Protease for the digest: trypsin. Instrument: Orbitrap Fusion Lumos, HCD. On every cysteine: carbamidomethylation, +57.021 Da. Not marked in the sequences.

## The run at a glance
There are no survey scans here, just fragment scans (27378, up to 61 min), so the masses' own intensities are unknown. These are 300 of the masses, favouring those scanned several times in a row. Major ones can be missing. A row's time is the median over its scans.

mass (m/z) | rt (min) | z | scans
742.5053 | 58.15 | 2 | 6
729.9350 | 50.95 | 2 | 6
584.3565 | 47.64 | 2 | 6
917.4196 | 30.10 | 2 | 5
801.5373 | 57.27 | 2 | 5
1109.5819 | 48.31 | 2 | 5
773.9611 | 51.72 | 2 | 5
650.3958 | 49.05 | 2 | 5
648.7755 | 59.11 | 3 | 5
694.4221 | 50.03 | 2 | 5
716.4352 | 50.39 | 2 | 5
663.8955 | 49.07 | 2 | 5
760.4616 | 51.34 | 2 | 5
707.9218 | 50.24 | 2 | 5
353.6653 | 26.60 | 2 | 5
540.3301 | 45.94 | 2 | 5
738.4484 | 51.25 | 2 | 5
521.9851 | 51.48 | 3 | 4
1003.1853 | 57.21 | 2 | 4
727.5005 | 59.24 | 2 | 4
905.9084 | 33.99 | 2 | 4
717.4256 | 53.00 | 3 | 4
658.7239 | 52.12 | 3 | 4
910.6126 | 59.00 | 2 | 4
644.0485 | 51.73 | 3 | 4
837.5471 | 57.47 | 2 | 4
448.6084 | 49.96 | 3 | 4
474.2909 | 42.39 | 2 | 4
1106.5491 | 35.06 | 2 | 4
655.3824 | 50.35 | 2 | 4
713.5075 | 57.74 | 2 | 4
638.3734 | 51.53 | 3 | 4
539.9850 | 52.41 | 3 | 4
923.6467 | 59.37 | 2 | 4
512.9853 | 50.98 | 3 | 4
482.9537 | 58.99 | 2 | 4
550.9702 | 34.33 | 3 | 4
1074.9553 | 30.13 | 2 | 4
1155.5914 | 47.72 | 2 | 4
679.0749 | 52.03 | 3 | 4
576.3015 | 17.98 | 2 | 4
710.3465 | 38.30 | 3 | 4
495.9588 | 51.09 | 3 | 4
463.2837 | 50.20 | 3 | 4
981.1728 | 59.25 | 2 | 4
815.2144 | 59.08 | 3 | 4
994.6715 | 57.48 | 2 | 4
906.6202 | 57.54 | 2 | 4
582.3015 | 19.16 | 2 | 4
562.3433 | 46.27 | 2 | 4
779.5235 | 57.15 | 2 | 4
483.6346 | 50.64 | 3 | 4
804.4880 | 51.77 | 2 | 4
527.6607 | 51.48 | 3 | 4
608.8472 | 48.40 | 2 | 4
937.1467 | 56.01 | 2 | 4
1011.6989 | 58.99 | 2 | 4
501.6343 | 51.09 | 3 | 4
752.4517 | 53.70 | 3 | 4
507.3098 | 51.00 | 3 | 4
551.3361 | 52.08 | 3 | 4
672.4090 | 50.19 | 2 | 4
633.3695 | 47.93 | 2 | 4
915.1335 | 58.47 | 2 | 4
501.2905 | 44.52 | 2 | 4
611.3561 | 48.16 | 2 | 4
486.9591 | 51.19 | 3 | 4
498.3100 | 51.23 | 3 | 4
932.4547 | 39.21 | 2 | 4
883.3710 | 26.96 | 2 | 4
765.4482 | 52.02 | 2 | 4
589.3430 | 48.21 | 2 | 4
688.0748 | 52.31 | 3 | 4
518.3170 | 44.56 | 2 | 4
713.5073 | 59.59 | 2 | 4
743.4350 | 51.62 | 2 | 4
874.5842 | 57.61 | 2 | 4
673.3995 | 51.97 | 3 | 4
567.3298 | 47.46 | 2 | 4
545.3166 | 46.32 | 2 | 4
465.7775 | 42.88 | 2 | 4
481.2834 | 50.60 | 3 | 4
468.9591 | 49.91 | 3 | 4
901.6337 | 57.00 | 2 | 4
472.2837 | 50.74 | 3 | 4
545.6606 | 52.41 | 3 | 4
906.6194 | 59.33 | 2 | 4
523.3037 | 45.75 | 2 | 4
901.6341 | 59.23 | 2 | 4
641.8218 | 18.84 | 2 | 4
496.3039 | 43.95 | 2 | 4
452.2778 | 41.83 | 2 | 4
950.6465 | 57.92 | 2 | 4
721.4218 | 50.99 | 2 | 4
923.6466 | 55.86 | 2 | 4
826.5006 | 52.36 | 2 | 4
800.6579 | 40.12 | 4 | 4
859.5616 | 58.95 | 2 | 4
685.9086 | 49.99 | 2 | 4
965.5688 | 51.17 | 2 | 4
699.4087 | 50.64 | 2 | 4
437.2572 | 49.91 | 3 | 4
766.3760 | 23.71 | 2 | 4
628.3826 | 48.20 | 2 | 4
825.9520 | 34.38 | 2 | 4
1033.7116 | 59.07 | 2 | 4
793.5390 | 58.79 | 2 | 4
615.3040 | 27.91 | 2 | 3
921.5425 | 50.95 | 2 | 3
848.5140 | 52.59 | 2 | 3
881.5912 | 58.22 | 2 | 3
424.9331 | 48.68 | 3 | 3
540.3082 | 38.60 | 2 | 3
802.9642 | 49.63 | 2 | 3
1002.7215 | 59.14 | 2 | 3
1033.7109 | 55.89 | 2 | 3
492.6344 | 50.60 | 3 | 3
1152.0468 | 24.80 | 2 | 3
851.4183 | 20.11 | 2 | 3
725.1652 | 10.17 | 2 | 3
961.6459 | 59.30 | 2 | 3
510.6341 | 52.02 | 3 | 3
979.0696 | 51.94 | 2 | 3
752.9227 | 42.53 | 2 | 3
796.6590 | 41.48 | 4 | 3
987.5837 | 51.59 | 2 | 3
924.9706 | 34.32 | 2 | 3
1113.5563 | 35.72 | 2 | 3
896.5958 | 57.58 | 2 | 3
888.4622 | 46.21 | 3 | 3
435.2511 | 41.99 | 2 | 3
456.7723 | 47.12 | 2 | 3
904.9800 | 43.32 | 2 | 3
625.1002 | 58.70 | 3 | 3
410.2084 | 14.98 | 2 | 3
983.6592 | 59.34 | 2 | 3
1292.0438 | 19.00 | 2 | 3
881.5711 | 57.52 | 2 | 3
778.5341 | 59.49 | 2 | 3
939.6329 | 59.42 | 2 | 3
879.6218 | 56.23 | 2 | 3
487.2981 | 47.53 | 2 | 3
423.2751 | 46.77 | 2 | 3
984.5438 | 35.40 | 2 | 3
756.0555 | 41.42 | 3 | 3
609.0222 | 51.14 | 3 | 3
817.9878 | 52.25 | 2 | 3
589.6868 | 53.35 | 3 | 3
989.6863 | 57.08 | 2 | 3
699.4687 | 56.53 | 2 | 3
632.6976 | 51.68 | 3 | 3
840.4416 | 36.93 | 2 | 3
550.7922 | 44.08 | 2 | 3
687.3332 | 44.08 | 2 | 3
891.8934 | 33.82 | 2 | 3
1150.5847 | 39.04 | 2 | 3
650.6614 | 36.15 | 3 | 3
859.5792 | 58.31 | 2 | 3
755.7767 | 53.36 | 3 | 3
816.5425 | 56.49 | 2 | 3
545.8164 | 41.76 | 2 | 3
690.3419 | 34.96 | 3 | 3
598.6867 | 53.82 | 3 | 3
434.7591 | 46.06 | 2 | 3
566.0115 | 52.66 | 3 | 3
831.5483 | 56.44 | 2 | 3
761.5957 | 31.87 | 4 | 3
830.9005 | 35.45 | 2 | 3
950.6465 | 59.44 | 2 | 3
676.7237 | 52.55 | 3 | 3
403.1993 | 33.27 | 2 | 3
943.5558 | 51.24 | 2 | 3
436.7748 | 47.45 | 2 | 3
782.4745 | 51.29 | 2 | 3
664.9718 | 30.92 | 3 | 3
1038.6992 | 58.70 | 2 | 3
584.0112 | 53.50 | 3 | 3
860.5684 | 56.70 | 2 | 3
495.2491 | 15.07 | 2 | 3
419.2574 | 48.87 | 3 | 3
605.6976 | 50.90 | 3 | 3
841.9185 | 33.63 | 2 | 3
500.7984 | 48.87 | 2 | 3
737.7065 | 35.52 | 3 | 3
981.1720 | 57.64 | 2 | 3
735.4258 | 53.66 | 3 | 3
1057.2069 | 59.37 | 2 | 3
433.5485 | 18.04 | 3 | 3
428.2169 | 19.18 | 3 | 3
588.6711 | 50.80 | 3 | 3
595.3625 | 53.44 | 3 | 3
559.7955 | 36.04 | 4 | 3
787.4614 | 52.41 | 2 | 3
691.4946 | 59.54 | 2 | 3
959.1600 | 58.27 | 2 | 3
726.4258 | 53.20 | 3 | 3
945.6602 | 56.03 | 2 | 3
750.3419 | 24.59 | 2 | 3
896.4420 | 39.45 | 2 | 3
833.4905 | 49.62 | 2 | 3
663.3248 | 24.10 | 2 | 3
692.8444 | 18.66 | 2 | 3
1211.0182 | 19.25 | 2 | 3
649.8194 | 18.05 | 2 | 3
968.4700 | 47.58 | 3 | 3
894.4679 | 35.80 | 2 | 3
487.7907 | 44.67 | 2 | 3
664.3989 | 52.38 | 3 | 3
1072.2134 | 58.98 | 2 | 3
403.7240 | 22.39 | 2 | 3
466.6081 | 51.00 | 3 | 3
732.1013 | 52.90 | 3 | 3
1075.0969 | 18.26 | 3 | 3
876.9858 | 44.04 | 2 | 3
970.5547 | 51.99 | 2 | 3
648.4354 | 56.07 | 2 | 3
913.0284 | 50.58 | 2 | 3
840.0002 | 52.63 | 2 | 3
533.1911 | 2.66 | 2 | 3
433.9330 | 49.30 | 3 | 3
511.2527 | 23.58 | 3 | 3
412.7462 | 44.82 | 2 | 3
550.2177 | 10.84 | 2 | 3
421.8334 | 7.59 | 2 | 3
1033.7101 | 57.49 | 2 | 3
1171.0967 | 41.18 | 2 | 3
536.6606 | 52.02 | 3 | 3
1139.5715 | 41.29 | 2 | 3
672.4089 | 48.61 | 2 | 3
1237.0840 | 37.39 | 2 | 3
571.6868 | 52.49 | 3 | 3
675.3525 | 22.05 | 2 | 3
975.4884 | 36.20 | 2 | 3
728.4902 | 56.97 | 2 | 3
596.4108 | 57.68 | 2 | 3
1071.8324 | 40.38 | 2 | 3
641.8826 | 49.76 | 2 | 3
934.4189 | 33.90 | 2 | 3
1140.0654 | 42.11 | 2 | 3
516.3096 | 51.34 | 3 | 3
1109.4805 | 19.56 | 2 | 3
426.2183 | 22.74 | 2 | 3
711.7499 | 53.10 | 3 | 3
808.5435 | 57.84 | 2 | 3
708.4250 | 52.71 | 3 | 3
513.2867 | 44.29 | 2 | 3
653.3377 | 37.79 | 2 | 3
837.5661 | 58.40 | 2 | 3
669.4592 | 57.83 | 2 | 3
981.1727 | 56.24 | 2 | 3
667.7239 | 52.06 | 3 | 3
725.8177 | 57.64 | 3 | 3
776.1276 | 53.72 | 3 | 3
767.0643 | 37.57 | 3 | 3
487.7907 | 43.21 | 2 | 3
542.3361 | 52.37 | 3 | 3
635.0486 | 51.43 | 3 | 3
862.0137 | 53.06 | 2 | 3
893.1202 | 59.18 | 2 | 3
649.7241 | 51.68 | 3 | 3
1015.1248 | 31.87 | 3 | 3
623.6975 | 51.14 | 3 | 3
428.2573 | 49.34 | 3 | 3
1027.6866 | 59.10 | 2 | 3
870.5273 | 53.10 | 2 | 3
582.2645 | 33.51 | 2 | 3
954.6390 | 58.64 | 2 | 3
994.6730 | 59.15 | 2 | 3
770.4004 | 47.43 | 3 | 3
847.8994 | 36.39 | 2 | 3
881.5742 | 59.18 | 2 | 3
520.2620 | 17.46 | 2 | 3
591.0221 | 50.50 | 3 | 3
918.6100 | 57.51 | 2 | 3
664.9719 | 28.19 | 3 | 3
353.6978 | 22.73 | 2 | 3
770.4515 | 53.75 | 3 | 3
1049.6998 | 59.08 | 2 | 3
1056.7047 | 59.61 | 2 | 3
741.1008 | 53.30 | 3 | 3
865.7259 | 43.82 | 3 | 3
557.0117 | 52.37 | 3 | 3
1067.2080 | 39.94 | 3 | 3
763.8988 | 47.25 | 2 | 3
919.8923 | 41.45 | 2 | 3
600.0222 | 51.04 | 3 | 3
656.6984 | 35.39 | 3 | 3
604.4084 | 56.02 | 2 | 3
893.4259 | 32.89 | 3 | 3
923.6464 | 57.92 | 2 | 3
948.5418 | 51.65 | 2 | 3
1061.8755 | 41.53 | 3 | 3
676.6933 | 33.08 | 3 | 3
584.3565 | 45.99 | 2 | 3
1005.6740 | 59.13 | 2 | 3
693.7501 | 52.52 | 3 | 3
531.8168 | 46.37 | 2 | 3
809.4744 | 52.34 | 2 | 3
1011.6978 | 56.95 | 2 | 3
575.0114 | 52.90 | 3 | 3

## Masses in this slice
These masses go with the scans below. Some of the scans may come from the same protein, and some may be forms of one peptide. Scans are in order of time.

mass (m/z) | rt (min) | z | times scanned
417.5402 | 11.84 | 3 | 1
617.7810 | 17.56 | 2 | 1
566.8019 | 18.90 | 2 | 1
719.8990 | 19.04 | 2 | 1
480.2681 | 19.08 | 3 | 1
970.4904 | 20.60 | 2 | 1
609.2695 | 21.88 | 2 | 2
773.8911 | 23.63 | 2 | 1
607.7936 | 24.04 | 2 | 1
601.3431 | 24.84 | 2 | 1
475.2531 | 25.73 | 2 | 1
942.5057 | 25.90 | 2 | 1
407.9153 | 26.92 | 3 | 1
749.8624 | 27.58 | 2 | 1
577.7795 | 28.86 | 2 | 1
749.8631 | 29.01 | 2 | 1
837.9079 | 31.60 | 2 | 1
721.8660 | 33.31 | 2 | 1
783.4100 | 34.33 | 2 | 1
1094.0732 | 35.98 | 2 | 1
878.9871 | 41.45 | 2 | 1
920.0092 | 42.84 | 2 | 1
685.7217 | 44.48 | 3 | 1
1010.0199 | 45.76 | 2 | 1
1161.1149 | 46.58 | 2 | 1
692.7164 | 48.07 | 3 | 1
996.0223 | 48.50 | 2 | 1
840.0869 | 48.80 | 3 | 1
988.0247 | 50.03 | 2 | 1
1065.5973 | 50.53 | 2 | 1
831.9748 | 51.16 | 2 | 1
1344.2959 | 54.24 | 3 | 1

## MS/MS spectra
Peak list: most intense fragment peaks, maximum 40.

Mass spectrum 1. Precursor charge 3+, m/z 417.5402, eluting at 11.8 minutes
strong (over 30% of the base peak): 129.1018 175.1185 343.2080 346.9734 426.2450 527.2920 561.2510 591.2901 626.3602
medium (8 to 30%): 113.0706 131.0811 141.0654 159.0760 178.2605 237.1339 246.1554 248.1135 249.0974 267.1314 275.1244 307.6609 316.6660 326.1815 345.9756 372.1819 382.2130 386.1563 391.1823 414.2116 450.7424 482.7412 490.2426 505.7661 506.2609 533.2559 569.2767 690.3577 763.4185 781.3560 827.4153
Identified fragments: 131.0811 [a2], 141.0654 [b2-H2O], 159.0760 [b2], 175.1185 [y1], 237.1339 [internal-HV], 246.1554 [y2], 275.1244 [internal-HH], 326.1815 [y3-NH3], 343.2080 [y3], 372.1819 [b7-H2O++], 382.2130 [y7-CH4SO++], 414.2116 [y7++], 426.2450 [y4-CH4SO], 450.7424 [y8-CH4SO++], 482.7412 [y8++], 490.2426 [y4], 527.2920 [y5-CH4SO], 533.2559 [a5], 561.2510 [b5], 591.2901 [y5], 626.3602 [y6-CH4SO], 690.3577 [y6], 763.4185 [y7-CH4SO], 827.4153 [y7]
Call: GTQHHVTM(+15.99)PAR
Confidence in the match: 99%
Lower-ranked matches: none close

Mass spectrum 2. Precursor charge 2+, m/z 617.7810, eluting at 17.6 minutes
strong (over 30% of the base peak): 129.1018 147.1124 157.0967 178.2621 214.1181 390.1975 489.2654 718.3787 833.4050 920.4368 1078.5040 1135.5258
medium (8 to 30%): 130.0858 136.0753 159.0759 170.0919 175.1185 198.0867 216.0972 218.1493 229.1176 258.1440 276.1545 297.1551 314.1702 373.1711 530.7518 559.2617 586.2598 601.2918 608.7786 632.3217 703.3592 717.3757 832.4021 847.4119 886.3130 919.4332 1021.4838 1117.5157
Identified fragments: 129.1018 [y1-H2O], 130.0858 [y1-NH3], 147.1124 [y1], 218.1493 [y2], 608.7786 [p-H2O++], 632.3217 [y6], 703.3592 [y7], 847.4119 [y9], 886.3130 [b10-H2O]
Call: QGDSGSAADDLAK
Confidence in the match: 90%
Lower-ranked matches: none close
Probable second peptide in the scan: VGGTSDVEVNEK [z=2] - 157.0967 [b2], 214.1181 [b3], 276.1545 [y2], 390.1975 [y3], 489.2654 [y4], 717.3757 [y6], 832.4021 [y7], 919.4332 [y8]

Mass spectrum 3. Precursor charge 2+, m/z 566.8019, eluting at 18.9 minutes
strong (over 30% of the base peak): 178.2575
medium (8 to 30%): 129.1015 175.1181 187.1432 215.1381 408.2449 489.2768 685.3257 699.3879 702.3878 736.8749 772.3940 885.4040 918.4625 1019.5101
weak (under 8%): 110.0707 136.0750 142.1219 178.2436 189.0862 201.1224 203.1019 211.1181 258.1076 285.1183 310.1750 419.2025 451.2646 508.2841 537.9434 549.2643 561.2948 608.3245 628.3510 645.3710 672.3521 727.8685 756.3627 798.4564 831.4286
Identified fragments: 175.1181 [y1], 187.1432 [a2], 215.1381 [b2], 489.2768 [y5], 645.3710 [y7], 702.3878 [y8], 831.4286 [y9], 918.4625 [y10], 1019.5101 [y11]
Call: ITSEGGVASGVR
Confidence in the match: 99%
Lower-ranked matches: none close

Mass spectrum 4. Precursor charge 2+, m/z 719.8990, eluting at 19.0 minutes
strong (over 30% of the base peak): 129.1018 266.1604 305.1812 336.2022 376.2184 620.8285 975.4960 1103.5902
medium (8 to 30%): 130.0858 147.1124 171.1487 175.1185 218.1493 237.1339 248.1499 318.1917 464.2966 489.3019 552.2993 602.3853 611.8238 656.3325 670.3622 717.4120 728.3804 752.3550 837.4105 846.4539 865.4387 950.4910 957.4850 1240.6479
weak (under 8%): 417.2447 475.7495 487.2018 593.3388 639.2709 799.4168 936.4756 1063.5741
Identified fragments: 129.1018 [y1-H2O], 130.0858 [y1-NH3], 147.1124 [y1], 171.1487 [a2], 218.1493 [y2], 237.1339 [internal-VH], 266.1604 [internal-HK], 305.1812 [y3], 318.1917 [b3-H2O], 336.2022 [b3], 376.2184 [y4], 464.2966 [b4], 475.7495 [b8++], 487.2018 [internal-EEDL], 489.3019 [y5], 552.2993 [y10++], 593.3388 [b5], 602.3853 [y6], 611.8238 [y11-H2O++], 620.8285 [y11++], 670.3622 [y12++], 717.4120 [y7], 837.4105 [b7], 846.4539 [y8], 950.4910 [b8], 957.4850 [y9-H2O], 975.4960 [y9], 1063.5741 [b9], 1103.5902 [y10], 1240.6479 [y11]
Call: VVHKEEDLIASAK
Confidence in the match: 99%
Lower-ranked matches: none close

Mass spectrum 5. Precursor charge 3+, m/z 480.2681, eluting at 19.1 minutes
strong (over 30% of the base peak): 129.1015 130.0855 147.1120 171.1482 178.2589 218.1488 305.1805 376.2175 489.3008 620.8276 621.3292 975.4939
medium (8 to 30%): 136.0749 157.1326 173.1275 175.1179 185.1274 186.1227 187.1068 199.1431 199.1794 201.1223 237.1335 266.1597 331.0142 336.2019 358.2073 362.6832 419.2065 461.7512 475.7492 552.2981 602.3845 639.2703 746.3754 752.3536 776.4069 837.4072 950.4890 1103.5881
The same neutral mass as scan 4, in a different charge state and at about the same time. The peaks in common include scan 4's y3, y4, y5, y6, y9, y10, y10++ and y11++.
Identified fragments: 129.1015 [y1-H2O], 130.0855 [y1-NH3], 147.1120 [y1], 157.1326 [internal-IA-CO], 171.1482 [a2], 185.1274 [internal-IA], 199.1431 [b2], 201.1223 [y2-NH3], 218.1488 [y2], 237.1335 [internal-VH], 266.1597 [internal-HK], 305.1805 [y3], 336.2019 [b3], 358.2073 [y4-H2O], 376.2175 [y4], 419.2065 [b7++], 475.7492 [b8++], 489.3008 [y5], 552.2981 [y10++], 602.3845 [y6], 620.8276 [y11++], 621.3292 [y11++ isotope], 837.4072 [b7], 950.4890 [b8], 975.4939 [y9], 1103.5881 [y10]
Call: VVHKEEDLIASAK
Confidence in the match: 99%
Lower-ranked matches: none close

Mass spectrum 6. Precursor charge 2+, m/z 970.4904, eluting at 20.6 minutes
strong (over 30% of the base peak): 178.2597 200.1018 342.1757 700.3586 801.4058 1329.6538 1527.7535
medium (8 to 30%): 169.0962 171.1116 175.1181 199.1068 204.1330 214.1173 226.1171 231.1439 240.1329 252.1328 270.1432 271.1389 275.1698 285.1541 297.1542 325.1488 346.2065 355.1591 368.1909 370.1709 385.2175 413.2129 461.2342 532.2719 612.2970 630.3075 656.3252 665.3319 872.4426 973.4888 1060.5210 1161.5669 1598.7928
Identified fragments: 169.0962 [internal-AP], 171.1116 [internal-PT-CO], 199.1068 [internal-PT], 200.1018 [internal-AQ], 204.1330 [y2], 214.1173 [b3], 240.1329 [internal-PAA], 252.1328 [internal-APT-H2O], 270.1432 [internal-APT], 271.1389 [internal-AAQ], 275.1698 [y3], 297.1542 [internal-QAP], 325.1488 [b4-NH3], 342.1757 [b4], 346.2065 [y4], 355.1591 [internal-PAAD], 368.1909 [internal-AQAP], 385.2175 [a5], 413.2129 [b5], 461.2342 [y5], 532.2719 [y6], 656.3252 [y15-H2O++], 665.3319 [y15++], 700.3586 [y8], 801.4058 [y9], 872.4426 [y10], 973.4888 [y11], 1060.5210 [y12], 1161.5669 [y13], 1329.6538 [y15], 1527.7535 [y17], 1598.7928 [y18]
Call: AAAQAPTPATSTATPAADAAGK
Confidence in the match: 99%
Lower-ranked matches: none close

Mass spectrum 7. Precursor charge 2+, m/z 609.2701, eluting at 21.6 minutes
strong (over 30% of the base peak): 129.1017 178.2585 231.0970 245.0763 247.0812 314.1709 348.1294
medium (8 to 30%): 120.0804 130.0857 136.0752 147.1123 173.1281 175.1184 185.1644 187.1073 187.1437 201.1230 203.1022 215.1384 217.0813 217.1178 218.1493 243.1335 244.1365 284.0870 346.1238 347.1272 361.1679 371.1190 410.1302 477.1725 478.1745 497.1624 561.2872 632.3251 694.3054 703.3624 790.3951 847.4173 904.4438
Compared with scan 2, the neutral mass is about 17.02 Da lighter. The peaks in common include scan 2's y1, y2, y6, y7 and y9.
Identified fragments: 129.1017 [y1-H2O], 130.0857 [y1-NH3], 147.1123 [y1], 201.1230 [y2-NH3], 218.1493 [y2], 284.0870 [b3], 371.1190 [b4], 410.1302 [b5-H2O], 497.1624 [b6-H2O], 561.2872 [y5], 632.3251 [y6], 703.3624 [y7], 790.3951 [y8], 847.4173 [y9]
Call: (-17.03)-QGDSGSAADDLAK
Confidence in the match: 99%
Lower-ranked matches: none close

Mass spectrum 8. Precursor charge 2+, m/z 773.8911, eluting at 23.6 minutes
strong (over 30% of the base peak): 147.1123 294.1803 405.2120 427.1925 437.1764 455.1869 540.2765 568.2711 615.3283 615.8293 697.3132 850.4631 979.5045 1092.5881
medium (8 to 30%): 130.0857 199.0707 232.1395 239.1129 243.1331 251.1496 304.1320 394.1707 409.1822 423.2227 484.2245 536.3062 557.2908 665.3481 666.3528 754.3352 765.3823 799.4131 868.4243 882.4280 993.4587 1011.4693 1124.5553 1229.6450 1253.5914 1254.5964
Identified fragments: 130.0857 [y1-NH3], 147.1123 [y1], 199.0707 [b2-H2O], 239.1129 [internal-TH], 243.1331 [internal-LE], 251.1496 [internal-HL], 294.1803 [y2], 405.2120 [y3-H2O], 423.2227 [y3], 427.1925 [a4], 437.1764 [b4-H2O], 455.1869 [b4], 536.3062 [y4], 540.2765 [a5], 568.2711 [b5], 615.3283 [y10++], 615.8293 [y10++ isotope], 665.3481 [y5], 697.3132 [b6], 754.3352 [b7], 765.3823 [p-NH3++], 850.4631 [y7], 882.4280 [b8], 979.5045 [y8], 993.4587 [b9-H2O], 1011.4693 [b9], 1092.5881 [y9], 1124.5553 [b10], 1229.6450 [y10], 1253.5914 [b11], 1254.5964 [b11 isotope]
Call: DTTHLEGKELEFK
Confidence in the match: 99%
Lower-ranked matches: none close

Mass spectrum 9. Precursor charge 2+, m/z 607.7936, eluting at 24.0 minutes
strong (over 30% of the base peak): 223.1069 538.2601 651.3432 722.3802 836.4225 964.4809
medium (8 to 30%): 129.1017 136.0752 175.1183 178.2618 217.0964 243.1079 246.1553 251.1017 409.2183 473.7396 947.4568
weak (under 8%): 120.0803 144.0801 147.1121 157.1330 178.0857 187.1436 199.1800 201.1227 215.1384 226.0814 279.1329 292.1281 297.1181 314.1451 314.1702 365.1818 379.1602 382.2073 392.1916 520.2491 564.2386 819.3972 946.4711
Identified fragments: 136.0752 [Y immonium], 175.1183 [y1], 223.1069 [a2], 243.1079 [internal-QN], 246.1553 [y2], 251.1017 [b2], 292.1281 [internal-YQ], 314.1451 [internal-QNA], 314.1702 [internal-AIE], 379.1602 [b3], 392.1916 [y3-NH3], 409.2183 [y3], 473.7396 [y8-H2O++], 520.2491 [y4-H2O], 538.2601 [y4], 564.2386 [b5], 651.3432 [y5], 722.3802 [y6], 819.3972 [y7-NH3], 836.4225 [y7], 946.4711 [y8-H2O], 947.4568 [y8-NH3], 964.4809 [y8]
Call: SYQNAIEYAR
Confidence in the match: 99%
Lower-ranked matches: none close

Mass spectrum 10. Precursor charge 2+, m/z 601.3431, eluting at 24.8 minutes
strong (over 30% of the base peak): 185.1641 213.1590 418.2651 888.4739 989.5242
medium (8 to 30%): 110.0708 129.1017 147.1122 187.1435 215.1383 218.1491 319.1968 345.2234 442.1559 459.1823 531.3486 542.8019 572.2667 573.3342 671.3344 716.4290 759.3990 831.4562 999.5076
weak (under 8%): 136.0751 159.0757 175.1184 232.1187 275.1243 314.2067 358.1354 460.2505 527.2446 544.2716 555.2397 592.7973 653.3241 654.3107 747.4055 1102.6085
Identified fragments: 129.1017 [y1-H2O], 147.1122 [y1], 159.0757 [internal-TG], 185.1641 [a2], 187.1435 [internal-LT-CO], 213.1590 [b2], 215.1383 [internal-LT], 218.1491 [y2], 314.2067 [b3], 319.1968 [y3], 358.1354 [internal-GDNA], 418.2651 [y4], 531.3486 [y5], 542.8019 [y11-H2O++], 653.3241 [b7-H2O], 654.3107 [b7-NH3], 671.3344 [b7], 716.4290 [y7], 831.4562 [y8], 888.4739 [y9], 989.5242 [y10], 1102.6085 [y11]
Call: VLTGDNAIVTAK
Confidence in the match: 99%
Lower-ranked matches: none close

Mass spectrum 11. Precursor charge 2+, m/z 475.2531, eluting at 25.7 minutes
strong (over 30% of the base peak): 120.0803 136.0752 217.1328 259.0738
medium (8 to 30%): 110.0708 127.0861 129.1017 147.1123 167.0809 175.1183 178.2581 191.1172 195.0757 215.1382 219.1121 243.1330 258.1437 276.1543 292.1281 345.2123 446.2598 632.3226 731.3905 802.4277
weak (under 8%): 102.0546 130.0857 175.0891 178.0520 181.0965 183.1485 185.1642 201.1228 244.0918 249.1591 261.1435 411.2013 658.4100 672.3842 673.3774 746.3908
Identified fragments: 102.0546 [E immonium], 120.0803 [F immonium], 129.1017 [y1-H2O], 130.0857 [y1-NH3], 147.1123 [y1], 191.1172 [a2], 219.1121 [b2], 244.0918 [internal-GEG], 258.1437 [y2-H2O], 276.1543 [y2], 446.2598 [y4], 632.3226 [y6], 731.3905 [y7], 802.4277 [y8]
Call: FAVGEGIEK
Confidence in the match: 99%
Lower-ranked matches: none close

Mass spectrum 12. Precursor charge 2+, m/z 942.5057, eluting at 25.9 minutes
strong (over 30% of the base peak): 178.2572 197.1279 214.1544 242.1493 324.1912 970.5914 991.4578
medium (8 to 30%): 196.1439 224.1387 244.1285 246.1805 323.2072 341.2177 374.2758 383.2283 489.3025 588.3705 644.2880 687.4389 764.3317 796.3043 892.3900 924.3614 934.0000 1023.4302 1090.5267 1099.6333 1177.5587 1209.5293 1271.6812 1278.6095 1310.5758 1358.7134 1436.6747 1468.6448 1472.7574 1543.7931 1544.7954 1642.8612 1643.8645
Identified fragments: 214.1544 [a2], 224.1387 [b2-H2O], 242.1493 [b2], 244.1285 [internal-DK], 246.1805 [y2], 323.2072 [b3-H2O], 324.1912 [b3-NH3], 341.2177 [b3], 374.2758 [y3], 383.2283 [internal-PSVV], 489.3025 [y4], 588.3705 [y5], 687.4389 [y6], 934.0000 [p-NH3++], 970.5914 [y9], 1099.6333 [y10], 1271.6812 [y12], 1358.7134 [y13], 1472.7574 [y14], 1543.7931 [y15], 1544.7954 [y15 isotope], 1642.8612 [y16], 1643.8645 [y16 isotope]
Call: QIVANSGDEPSVVVDKVK
Confidence in the match: 99%
Lower-ranked matches: none close

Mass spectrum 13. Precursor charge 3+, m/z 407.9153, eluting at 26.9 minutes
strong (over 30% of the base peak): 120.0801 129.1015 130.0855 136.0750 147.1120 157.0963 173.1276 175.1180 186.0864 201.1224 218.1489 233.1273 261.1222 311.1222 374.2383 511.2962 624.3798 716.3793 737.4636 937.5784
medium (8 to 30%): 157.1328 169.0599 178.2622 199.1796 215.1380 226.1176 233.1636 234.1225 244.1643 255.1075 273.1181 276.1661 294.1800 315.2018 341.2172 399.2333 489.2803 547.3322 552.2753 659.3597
Identified fragments: 129.1015 [a2], 130.0855 [y1-NH3], 147.1120 [y1], 157.0963 [b2], 201.1224 [y2-NH3], 218.1489 [y2], 255.1075 [internal-GQS-H2O], 273.1181 [internal-GQS], 374.2383 [y4], 511.2962 [y5], 624.3798 [y6], 737.4636 [y7], 937.5784 [y9]
Call: VGQSLLLHGVAK
Confidence in the match: 99%
Lower-ranked matches: none close

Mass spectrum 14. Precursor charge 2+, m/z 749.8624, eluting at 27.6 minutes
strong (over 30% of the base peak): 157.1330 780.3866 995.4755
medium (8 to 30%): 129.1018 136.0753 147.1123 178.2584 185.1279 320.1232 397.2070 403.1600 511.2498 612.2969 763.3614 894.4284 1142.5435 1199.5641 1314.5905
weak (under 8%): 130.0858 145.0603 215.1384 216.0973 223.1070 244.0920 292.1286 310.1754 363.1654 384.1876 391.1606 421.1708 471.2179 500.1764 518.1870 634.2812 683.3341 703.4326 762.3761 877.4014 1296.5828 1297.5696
Identified fragments: 129.1018 [y1-H2O], 130.0858 [y1-NH3], 136.0753 [Y immonium], 147.1123 [y1], 157.1330 [a2], 185.1279 [b2], 216.0973 [internal-TN], 310.1754 [y2], 320.1232 [internal-N(+0.98)GF], 363.1654 [internal-FTN], 384.1876 [internal-TNPA], 397.2070 [y3], 421.1708 [internal-N(+0.98)GFT], 471.2179 [internal-PATNS], 511.2498 [y4], 612.2969 [y5], 634.2812 [internal-PATNSY], 683.3341 [y6], 762.3761 [y7-H2O], 763.3614 [y7-NH3], 780.3866 [y7], 877.4014 [y8-NH3], 894.4284 [y8], 995.4755 [y9], 1142.5435 [y10], 1199.5641 [y11], 1296.5828 [y12-H2O], 1297.5696 [y12-NH3], 1314.5905 [y12]
Call: ALN(+0.98)GFTNPATNSYK
Confidence in the match: 99%
Lower-ranked matches: none close

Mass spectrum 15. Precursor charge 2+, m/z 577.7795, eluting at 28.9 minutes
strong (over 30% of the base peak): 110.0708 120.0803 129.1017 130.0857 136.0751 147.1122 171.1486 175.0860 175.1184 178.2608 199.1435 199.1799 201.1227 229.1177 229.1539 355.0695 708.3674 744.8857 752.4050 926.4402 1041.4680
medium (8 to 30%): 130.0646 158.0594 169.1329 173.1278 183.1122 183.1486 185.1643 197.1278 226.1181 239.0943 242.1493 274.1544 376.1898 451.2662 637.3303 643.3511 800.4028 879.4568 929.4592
Identified fragments: 136.0751 [Y immonium], 175.1184 [y1], 201.1227 [a2], 229.1177 [b2], 451.2662 [y3], 637.3303 [y5], 708.3674 [y6], 926.4402 [y8], 1041.4680 [y9]
Call: IDSMAADIYR
Confidence in the match: 99%
Lower-ranked matches: none close

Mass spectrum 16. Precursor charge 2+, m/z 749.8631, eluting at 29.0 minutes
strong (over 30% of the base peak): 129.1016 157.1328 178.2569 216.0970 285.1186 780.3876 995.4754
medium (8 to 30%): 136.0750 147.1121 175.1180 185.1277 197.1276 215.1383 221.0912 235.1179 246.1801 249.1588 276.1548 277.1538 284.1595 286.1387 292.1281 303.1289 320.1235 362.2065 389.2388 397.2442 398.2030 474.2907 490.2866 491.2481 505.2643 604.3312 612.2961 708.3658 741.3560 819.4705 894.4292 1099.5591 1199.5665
Same precursor as scan 14. Recurring here: scan 14's b2, y1, y5, y7, y8, y9 and y11.
Identified fragments: 129.1016 [y1-H2O], 136.0750 [Y immonium], 147.1121 [y1], 157.1328 [a2], 185.1277 [b2], 285.1186 [internal-TNS-H2O], 286.1387 [internal-LN(+0.98)G], 303.1289 [internal-TNS], 320.1235 [internal-N(+0.98)GF], 612.2961 [y5], 780.3876 [y7], 894.4292 [y8], 995.4754 [y9], 1199.5665 [y11]
Call: ALN(+0.98)GFTNPATNSYK
Confidence in the match: 99%
Lower-ranked matches: none close

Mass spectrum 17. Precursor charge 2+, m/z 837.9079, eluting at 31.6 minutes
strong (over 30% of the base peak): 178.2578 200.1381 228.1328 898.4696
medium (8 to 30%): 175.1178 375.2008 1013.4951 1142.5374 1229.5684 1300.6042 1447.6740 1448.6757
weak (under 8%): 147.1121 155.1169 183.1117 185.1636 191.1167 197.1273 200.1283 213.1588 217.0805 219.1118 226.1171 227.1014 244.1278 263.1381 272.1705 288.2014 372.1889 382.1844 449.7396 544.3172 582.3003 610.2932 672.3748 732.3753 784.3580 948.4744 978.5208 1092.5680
Identified fragments: 175.1178 [y1], 191.1167 [internal-FA-CO], 200.1381 [a2], 217.0805 [internal-SE], 219.1118 [internal-FA], 227.1014 [internal-PE], 228.1328 [b2], 288.2014 [y2], 375.2008 [b3], 449.7396 [y8++], 544.3172 [y5], 672.3748 [y6], 898.4696 [y8], 1013.4951 [y9], 1142.5374 [y10], 1229.5684 [y11], 1300.6042 [y12], 1447.6740 [y13], 1448.6757 [y13 isotope]
Call: NIFASEDPEQNAALR
Confidence in the match: 99%
Lower-ranked matches: none close

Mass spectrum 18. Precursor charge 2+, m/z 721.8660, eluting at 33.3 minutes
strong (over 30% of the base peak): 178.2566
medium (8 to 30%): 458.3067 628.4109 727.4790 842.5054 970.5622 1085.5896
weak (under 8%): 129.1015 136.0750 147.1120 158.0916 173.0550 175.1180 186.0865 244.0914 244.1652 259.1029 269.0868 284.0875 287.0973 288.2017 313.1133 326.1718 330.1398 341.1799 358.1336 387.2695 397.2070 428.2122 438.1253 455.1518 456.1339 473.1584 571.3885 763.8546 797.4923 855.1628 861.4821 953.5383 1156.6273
Identified fragments: 158.0916 [y1-NH3], 173.0550 [b2], 175.1180 [y1], 186.0865 [internal-NA], 244.0914 [internal-DQ], 259.1029 [a3], 269.0868 [b3-H2O], 287.0973 [b3], 288.2017 [y2], 330.1398 [a4], 358.1336 [b4], 387.2695 [y3], 455.1518 [b5-H2O], 456.1339 [b5-NH3], 458.3067 [y4], 473.1584 [b5], 571.3885 [y5], 628.4109 [y6], 727.4790 [y7], 842.5054 [y8], 953.5383 [y9-NH3], 970.5622 [y9], 1085.5896 [y10], 1156.6273 [y11]
Call: GDNADQDVGIAVLR
Confidence in the match: 99%
Lower-ranked matches: none close

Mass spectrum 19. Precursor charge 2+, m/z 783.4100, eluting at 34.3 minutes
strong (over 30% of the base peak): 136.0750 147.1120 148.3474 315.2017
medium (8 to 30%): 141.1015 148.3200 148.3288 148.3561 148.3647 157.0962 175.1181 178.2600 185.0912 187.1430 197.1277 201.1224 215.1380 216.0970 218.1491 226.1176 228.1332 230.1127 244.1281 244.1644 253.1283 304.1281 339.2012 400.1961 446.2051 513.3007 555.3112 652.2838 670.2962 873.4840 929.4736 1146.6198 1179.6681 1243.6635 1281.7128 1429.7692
Identified fragments: 136.0750 [Y immonium], 147.1120 [y1], 201.1224 [y2-NH3], 218.1491 [y2], 304.1281 [b3-H2O], 315.2017 [y3], 446.2051 [internal-LM(+15.99)NA], 873.4840 [y8], 1146.6198 [y11], 1179.6681 [y12-CH4SO], 1243.6635 [y12], 1429.7692 [y14-CH4SO]
Call: ASYPSSVLM(+15.99)NAIPAK as its M+1 isotope
Confidence in the match: 80%
Lower-ranked matches: none close

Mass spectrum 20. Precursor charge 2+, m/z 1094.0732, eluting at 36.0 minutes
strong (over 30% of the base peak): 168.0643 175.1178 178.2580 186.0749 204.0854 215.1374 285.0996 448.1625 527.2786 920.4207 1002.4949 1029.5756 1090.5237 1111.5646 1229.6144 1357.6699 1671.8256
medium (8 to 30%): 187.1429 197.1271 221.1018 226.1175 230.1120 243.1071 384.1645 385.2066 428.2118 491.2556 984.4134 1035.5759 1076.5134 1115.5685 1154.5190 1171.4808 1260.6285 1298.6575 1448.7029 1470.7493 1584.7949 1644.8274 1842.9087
Identified fragments: 175.1178 [y1], 187.1429 [a2], 197.1271 [b2-H2O], 215.1374 [b2], 230.1120 [internal-ASA], 385.2066 [b4-H2O], 1002.4949 [y10], 1115.5685 [y11], 1229.6144 [y12], 1357.6699 [y13], 1470.7493 [y14], 1584.7949 [y15], 1671.8256 [y16], 1842.9087 [b18]
Call: LTSTISNLQNINENASAALGR
Confidence in the match: 99%
Lower-ranked matches: none close

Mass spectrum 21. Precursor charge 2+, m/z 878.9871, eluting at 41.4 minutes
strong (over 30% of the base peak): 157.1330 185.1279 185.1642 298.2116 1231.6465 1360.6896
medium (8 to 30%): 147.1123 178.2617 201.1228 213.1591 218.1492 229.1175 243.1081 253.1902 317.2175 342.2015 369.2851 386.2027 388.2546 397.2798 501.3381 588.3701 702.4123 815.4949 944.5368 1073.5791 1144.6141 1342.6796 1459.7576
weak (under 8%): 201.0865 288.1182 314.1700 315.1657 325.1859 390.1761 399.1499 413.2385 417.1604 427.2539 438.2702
Identified fragments: 147.1123 [y1], 157.1330 [a2], 185.1279 [b2], 185.1642 [internal-LV-CO], 201.0865 [internal-AE], 201.1228 [y2-NH3], 213.1591 [internal-LV], 218.1492 [y2], 229.1175 [internal-VE], 288.1182 [internal-ESA], 298.2116 [b3], 315.1657 [internal-LNS], 317.2175 [y3], 342.2015 [internal-LVE], 369.2851 [a4], 386.2027 [internal-NSLA], 388.2546 [y4], 397.2798 [b4], 417.1604 [internal-ESAE], 501.3381 [y5], 588.3701 [y6], 702.4123 [y7], 815.4949 [y8], 944.5368 [y9], 1073.5791 [y10], 1144.6141 [y11], 1231.6465 [y12], 1342.6796 [y13-H2O], 1360.6896 [y13], 1459.7576 [y14]
Call: AILVESAEELNSLAVAK
Confidence in the match: 99%
Lower-ranked matches: none close

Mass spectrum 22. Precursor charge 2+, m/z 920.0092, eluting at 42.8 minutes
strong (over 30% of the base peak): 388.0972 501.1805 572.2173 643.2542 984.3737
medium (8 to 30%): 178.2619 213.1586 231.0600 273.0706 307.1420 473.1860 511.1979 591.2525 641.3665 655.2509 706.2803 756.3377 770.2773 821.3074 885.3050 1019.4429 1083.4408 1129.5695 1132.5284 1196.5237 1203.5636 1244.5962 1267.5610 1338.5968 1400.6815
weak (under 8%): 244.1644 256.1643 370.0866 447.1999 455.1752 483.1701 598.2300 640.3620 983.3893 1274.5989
Identified fragments: 213.1586 [b2], 1129.5695 [y10], 1244.5962 [y11], 1400.6815 [y13]
Call: VLILGVN(+0.98)GFIGNHLSER
Confidence in the match: 60%
Lower-ranked matches: none close

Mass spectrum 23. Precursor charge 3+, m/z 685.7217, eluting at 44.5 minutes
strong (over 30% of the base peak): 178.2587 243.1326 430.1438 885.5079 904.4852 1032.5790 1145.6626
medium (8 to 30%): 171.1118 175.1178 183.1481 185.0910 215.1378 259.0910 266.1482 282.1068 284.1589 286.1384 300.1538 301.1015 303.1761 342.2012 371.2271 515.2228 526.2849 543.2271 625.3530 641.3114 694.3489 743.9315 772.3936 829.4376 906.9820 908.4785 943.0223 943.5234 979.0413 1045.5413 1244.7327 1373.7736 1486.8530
Identified fragments: 171.1118 [b2], 175.1178 [y1], 185.0910 [internal-PS], 215.1378 [internal-LE-CO], 243.1326 [internal-LE], 266.1482 [internal-PSV-H2O], 284.1589 [internal-PSV], 286.1384 [b3], 303.1761 [y2], 342.2012 [internal-VLE], 526.2849 [internal-PSVLE], 625.3530 [internal-PSVLEV], 694.3489 [y5], 743.9315 [y12++], 885.5079 [y15++], 904.4852 [y7], 943.0223 [y16++], 943.5234 [y16++ isotope], 1032.5790 [y8], 1145.6626 [y9], 1244.7327 [y10], 1373.7736 [y11], 1486.8530 [y12]
Call: VADPSVLEVLKPIVYEQR
Confidence in the match: 99%
Lower-ranked matches: none close

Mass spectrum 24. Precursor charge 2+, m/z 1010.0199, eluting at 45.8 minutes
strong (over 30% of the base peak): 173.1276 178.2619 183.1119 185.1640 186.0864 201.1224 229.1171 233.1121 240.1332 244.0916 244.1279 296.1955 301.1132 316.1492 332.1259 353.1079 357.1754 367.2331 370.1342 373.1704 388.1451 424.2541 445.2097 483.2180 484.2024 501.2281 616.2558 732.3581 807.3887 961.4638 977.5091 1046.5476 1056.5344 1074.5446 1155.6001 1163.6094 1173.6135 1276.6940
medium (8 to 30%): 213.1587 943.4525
Identified fragments: 173.1276 [a2], 183.1119 [b2-H2O], 201.1224 [b2], 233.1121 [y2], 296.1955 [b3-H2O], 301.1132 [internal-DQG], 316.1492 [internal-SLD], 357.1754 [internal-IDQ], 367.2331 [internal-PGLV], 373.1704 [internal-GSLD], 388.1451 [internal-DQGS], 732.3581 [b7-H2O], 807.3887 [b8], 943.4525 [b10-H2O], 961.4638 [b10], 1046.5476 [a11], 1056.5344 [b11-H2O], 1074.5446 [b11], 1155.6001 [b12-H2O], 1173.6135 [b12]
Call: VTLSTTM(+15.99)GPGLVIDQGSLDV
Confidence in the match: 90%
Lower-ranked matches: none close

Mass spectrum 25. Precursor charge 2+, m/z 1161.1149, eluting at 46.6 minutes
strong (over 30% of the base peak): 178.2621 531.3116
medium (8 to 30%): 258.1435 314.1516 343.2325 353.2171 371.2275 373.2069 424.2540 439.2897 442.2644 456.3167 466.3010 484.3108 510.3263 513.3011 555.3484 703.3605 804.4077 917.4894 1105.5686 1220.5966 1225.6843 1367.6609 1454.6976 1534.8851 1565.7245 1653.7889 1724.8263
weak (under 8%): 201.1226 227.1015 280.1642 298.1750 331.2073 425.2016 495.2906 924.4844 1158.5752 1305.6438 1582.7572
Identified fragments: 201.1226 [internal-LS], 258.1435 [internal-LSG], 280.1642 [internal-PSL-H2O], 298.1750 [internal-PSL], 343.2325 [a4], 353.2171 [b4-H2O], 371.2275 [b4], 373.2069 [internal-TLTG], 456.3167 [a5], 466.3010 [b5-H2O], 484.3108 [b5], 513.3011 [y5-H2O], 531.3116 [y5], 703.3605 [y7], 804.4077 [y8], 917.4894 [y9], 1105.5686 [y11], 1220.5966 [y12], 1367.6609 [y13], 1454.6976 [y14], 1565.7245 [y15-NH3], 1582.7572 [y15], 1653.7889 [y16], 1724.8263 [y17]
Call: LLSGLLAAQSFDSTLTGDPSLSK
Confidence in the match: 99%
Lower-ranked matches: none close

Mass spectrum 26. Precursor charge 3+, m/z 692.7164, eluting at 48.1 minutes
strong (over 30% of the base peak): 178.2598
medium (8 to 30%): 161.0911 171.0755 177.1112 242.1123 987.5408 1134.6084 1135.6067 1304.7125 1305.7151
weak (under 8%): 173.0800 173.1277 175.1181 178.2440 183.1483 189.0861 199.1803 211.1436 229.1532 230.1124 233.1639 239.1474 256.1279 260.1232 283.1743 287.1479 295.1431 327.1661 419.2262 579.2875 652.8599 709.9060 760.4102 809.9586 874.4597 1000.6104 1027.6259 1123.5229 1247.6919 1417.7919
Identified fragments: 161.0911 [a2], 171.0755 [b2-H2O], 189.0861 [b2], 230.1124 [internal-SAA], 242.1123 [b3-H2O], 260.1232 [b3], 652.8599 [y11++], 760.4102 [y6], 874.4597 [y7], 987.5408 [y8], 1134.6084 [y9], 1135.6067 [y9 isotope], 1247.6919 [y10], 1304.7125 [y11], 1305.7151 [y11 isotope], 1417.7919 [y12]
Call: TSAAQSLIGLFLNDQELKK
Confidence in the match: 99%
Lower-ranked matches: none close

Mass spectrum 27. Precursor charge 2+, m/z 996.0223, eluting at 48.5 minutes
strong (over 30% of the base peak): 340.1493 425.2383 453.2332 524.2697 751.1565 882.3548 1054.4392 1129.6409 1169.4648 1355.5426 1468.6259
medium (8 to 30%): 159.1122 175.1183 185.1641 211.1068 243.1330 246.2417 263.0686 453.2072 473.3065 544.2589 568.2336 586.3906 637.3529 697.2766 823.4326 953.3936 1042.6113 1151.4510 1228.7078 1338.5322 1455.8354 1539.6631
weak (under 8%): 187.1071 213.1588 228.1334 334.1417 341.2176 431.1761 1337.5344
Identified fragments: 159.1122 [a2], 187.1071 [b2], 334.1417 [b3], 473.3065 [y4], 586.3906 [y5], 1042.6113 [y9], 1129.6409 [y10], 1228.7078 [y11], 1455.8354 [y14]
Call: SVM(+15.99)DSGGLVSDDLIINLVK
Confidence in the match: 90%
Lower-ranked matches: none close

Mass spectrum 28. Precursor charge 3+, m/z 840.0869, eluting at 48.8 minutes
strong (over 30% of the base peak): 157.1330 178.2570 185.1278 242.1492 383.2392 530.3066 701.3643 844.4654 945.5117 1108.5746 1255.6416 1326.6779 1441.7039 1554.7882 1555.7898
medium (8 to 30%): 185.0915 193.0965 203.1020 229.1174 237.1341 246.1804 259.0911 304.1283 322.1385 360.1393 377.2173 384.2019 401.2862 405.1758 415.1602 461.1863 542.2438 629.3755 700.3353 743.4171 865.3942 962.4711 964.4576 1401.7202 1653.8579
Identified fragments: 157.1330 [a2], 185.0915 [internal-TT-H2O], 185.1278 [b2], 203.1020 [internal-TT], 229.1174 [internal-EV], 237.1341 [internal-HV], 242.1492 [b3], 246.1804 [y2], 259.0911 [internal-EE], 304.1283 [internal-GYT-H2O], 322.1385 [internal-GYT], 360.1393 [internal-TEE], 383.2392 [y3], 384.2019 [internal-VFH], 461.1863 [internal-TTEE], 530.3066 [y4], 629.3755 [y5], 743.4171 [y6], 844.4654 [y7], 865.3942 [b8], 945.5117 [y8], 964.4576 [b9], 1108.5746 [y9], 1255.6416 [y10], 1326.6779 [y11], 1441.7039 [y12], 1554.7882 [y13], 1555.7898 [y13 isotope], 1653.8579 [y14]
Call: ALGYTTEEVLDAFYTTNVFHVK
Confidence in the match: 99%
Lower-ranked matches: none close

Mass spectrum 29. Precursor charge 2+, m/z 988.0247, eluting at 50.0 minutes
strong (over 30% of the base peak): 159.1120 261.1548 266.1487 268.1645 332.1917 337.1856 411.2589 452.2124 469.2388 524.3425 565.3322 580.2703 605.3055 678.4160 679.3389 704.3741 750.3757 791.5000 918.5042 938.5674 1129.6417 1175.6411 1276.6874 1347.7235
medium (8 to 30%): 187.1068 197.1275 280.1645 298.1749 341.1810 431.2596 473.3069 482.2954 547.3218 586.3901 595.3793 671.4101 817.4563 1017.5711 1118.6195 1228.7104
Against scan 27, the neutral mass is about 16.00 Da lighter. Shared peaks include scan 27's b2, y4, y5, y10 and y11.
Identified fragments: 159.1120 [a2], 187.1068 [b2], 473.3069 [y4], 586.3901 [y5], 1129.6417 [y10], 1228.7104 [y11]
Call: SVMDSGGLVSDDLIINLVK
Confidence in the match: 90%
Lower-ranked matches: none close

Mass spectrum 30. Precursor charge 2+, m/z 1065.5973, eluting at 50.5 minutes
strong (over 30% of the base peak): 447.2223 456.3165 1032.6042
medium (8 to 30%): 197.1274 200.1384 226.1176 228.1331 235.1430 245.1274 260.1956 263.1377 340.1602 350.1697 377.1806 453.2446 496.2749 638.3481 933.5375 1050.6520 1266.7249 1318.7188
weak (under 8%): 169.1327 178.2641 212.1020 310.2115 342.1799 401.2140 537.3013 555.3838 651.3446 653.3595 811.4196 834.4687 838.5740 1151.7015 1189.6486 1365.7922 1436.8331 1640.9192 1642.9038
Identified fragments: 235.1430 [a2], 245.1274 [b2-H2O], 260.1956 [y2], 263.1377 [b2], 310.2115 [internal-LVP], 377.1806 [b3], 456.3165 [y4], 496.2749 [internal-PDGLL], 555.3838 [y5], 838.5740 [y8], 1050.6520 [y10], 1151.7015 [y11], 1266.7249 [y12], 1365.7922 [y13], 1436.8331 [y14], 1640.9192 [y16]
Call: YVNIGFAVDTPDGLLVPVIK
Confidence in the match: 99%
Lower-ranked matches: none close

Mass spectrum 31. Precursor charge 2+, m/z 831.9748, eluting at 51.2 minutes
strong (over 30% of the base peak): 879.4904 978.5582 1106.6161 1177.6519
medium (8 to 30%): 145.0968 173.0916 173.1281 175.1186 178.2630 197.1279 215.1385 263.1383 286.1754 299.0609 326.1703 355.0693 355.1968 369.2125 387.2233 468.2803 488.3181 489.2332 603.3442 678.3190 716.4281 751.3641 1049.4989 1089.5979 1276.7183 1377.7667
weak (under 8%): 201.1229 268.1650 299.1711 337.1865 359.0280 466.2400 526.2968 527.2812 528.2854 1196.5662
Identified fragments: 145.0968 [a2], 173.0916 [b2], 173.1281 [internal-TV-CO], 175.1186 [y1], 197.1279 [internal-LT-H2O], 201.1229 [internal-TV], 215.1385 [internal-LT], 263.1383 [internal-VY], 268.1650 [b3-H2O], 286.1754 [b3], 299.1711 [internal-VAQ], 369.2125 [b4-H2O], 387.2233 [b4], 468.2803 [b5-H2O], 488.3181 [y4], 603.3442 [y5], 716.4281 [y6], 879.4904 [y7], 978.5582 [y8], 1089.5979 [y9-NH3], 1106.6161 [y9], 1177.6519 [y10], 1276.7183 [y11], 1377.7667 [y12]
Call: TALTVAQVYLDVLTR
Confidence in the match: 99%
Lower-ranked matches: none close

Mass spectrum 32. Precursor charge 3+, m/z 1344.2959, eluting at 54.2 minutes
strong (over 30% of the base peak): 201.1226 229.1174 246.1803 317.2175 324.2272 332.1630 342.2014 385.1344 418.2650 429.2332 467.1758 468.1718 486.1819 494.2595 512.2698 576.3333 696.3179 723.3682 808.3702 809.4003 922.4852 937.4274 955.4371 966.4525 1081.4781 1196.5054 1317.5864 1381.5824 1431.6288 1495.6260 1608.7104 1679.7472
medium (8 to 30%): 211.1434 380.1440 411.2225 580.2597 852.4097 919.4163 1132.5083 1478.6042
Identified fragments: 201.1226 [a2], 211.1434 [internal-PI], 229.1174 [b2], 246.1803 [y2], 317.2175 [y3], 324.2272 [internal-PII], 332.1630 [internal-ALM(+15.99)], 342.2014 [b3], 380.1440 [internal-TYD], 385.1344 [internal-PGDD], 411.2225 [b4-H2O], 418.2650 [y4], 429.2332 [b4], 467.1758 [internal-STYD], 486.1819 [internal-PGDDT], 512.2698 [b5-H2O], 576.3333 [y6], 723.3682 [y7], 808.3702 [b7], 852.4097 [y8], 937.4274 [b8-H2O], 955.4371 [b8], 966.4525 [y9], 1081.4781 [y10], 1132.5083 [y11-CH4SO], 1196.5054 [y11], 1317.5864 [y13-CH4SO], 1381.5824 [y13], 1431.6288 [y14-CH4SO], 1478.6042 [y14-NH3], 1495.6260 [y14], 1608.7104 [y15], 1679.7472 [y16]
Call: DLLSTYDFPGDDTPIIIGSALM(+15.99)ALNGQDDNEM(+15.99)GTTAVK
Confidence in the match: 90%
Lower-ranked matches: none close

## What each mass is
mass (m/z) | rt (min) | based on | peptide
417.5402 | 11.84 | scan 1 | GTQHHVTM(+15.99)PAR
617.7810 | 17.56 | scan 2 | QGDSGSAADDLAK
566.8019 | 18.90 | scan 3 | ITSEGGVASGVR
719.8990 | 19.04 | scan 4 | VVHKEEDLIASAK
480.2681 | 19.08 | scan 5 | VVHKEEDLIASAK
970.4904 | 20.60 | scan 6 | AAAQAPTPATSTATPAADAAGK
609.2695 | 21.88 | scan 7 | (-17.03)-QGDSGSAADDLAK
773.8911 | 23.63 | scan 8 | DTTHLEGKELEFK
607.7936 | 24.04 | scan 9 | SYQNAIEYAR
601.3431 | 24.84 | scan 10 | VLTGDNAIVTAK
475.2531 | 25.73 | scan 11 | FAVGEGIEK
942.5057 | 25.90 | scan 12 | QIVANSGDEPSVVVDKVK
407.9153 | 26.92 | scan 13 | VGQSLLLHGVAK
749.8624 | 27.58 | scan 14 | ALN(+0.98)GFTNPATNSYK
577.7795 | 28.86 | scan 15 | IDSMAADIYR
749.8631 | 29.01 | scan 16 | ALN(+0.98)GFTNPATNSYK
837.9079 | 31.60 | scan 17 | NIFASEDPEQNAALR
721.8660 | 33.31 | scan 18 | GDNADQDVGIAVLR
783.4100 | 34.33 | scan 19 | ASYPSSVLM(+15.99)NAIPAK as its M+1 isotope (uncertain)
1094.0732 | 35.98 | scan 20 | LTSTISNLQNINENASAALGR
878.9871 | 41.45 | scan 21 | AILVESAEELNSLAVAK
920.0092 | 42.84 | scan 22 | VLILGVN(+0.98)GFIGNHLSER (uncertain)
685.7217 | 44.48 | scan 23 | VADPSVLEVLKPIVYEQR
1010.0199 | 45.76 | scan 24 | VTLSTTM(+15.99)GPGLVIDQGSLDV
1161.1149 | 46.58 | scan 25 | LLSGLLAAQSFDSTLTGDPSLSK
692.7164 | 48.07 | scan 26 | TSAAQSLIGLFLNDQELKK
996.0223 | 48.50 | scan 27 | SVM(+15.99)DSGGLVSDDLIINLVK
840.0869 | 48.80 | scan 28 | ALGYTTEEVLDAFYTTNVFHVK
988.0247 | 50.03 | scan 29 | SVMDSGGLVSDDLIINLVK
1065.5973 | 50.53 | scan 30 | YVNIGFAVDTPDGLLVPVIK
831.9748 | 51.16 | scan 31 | TALTVAQVYLDVLTR
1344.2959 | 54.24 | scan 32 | DLLSTYDFPGDDTPIIIGSALM(+15.99)ALNGQDDNEM(+15.99)GTTAVK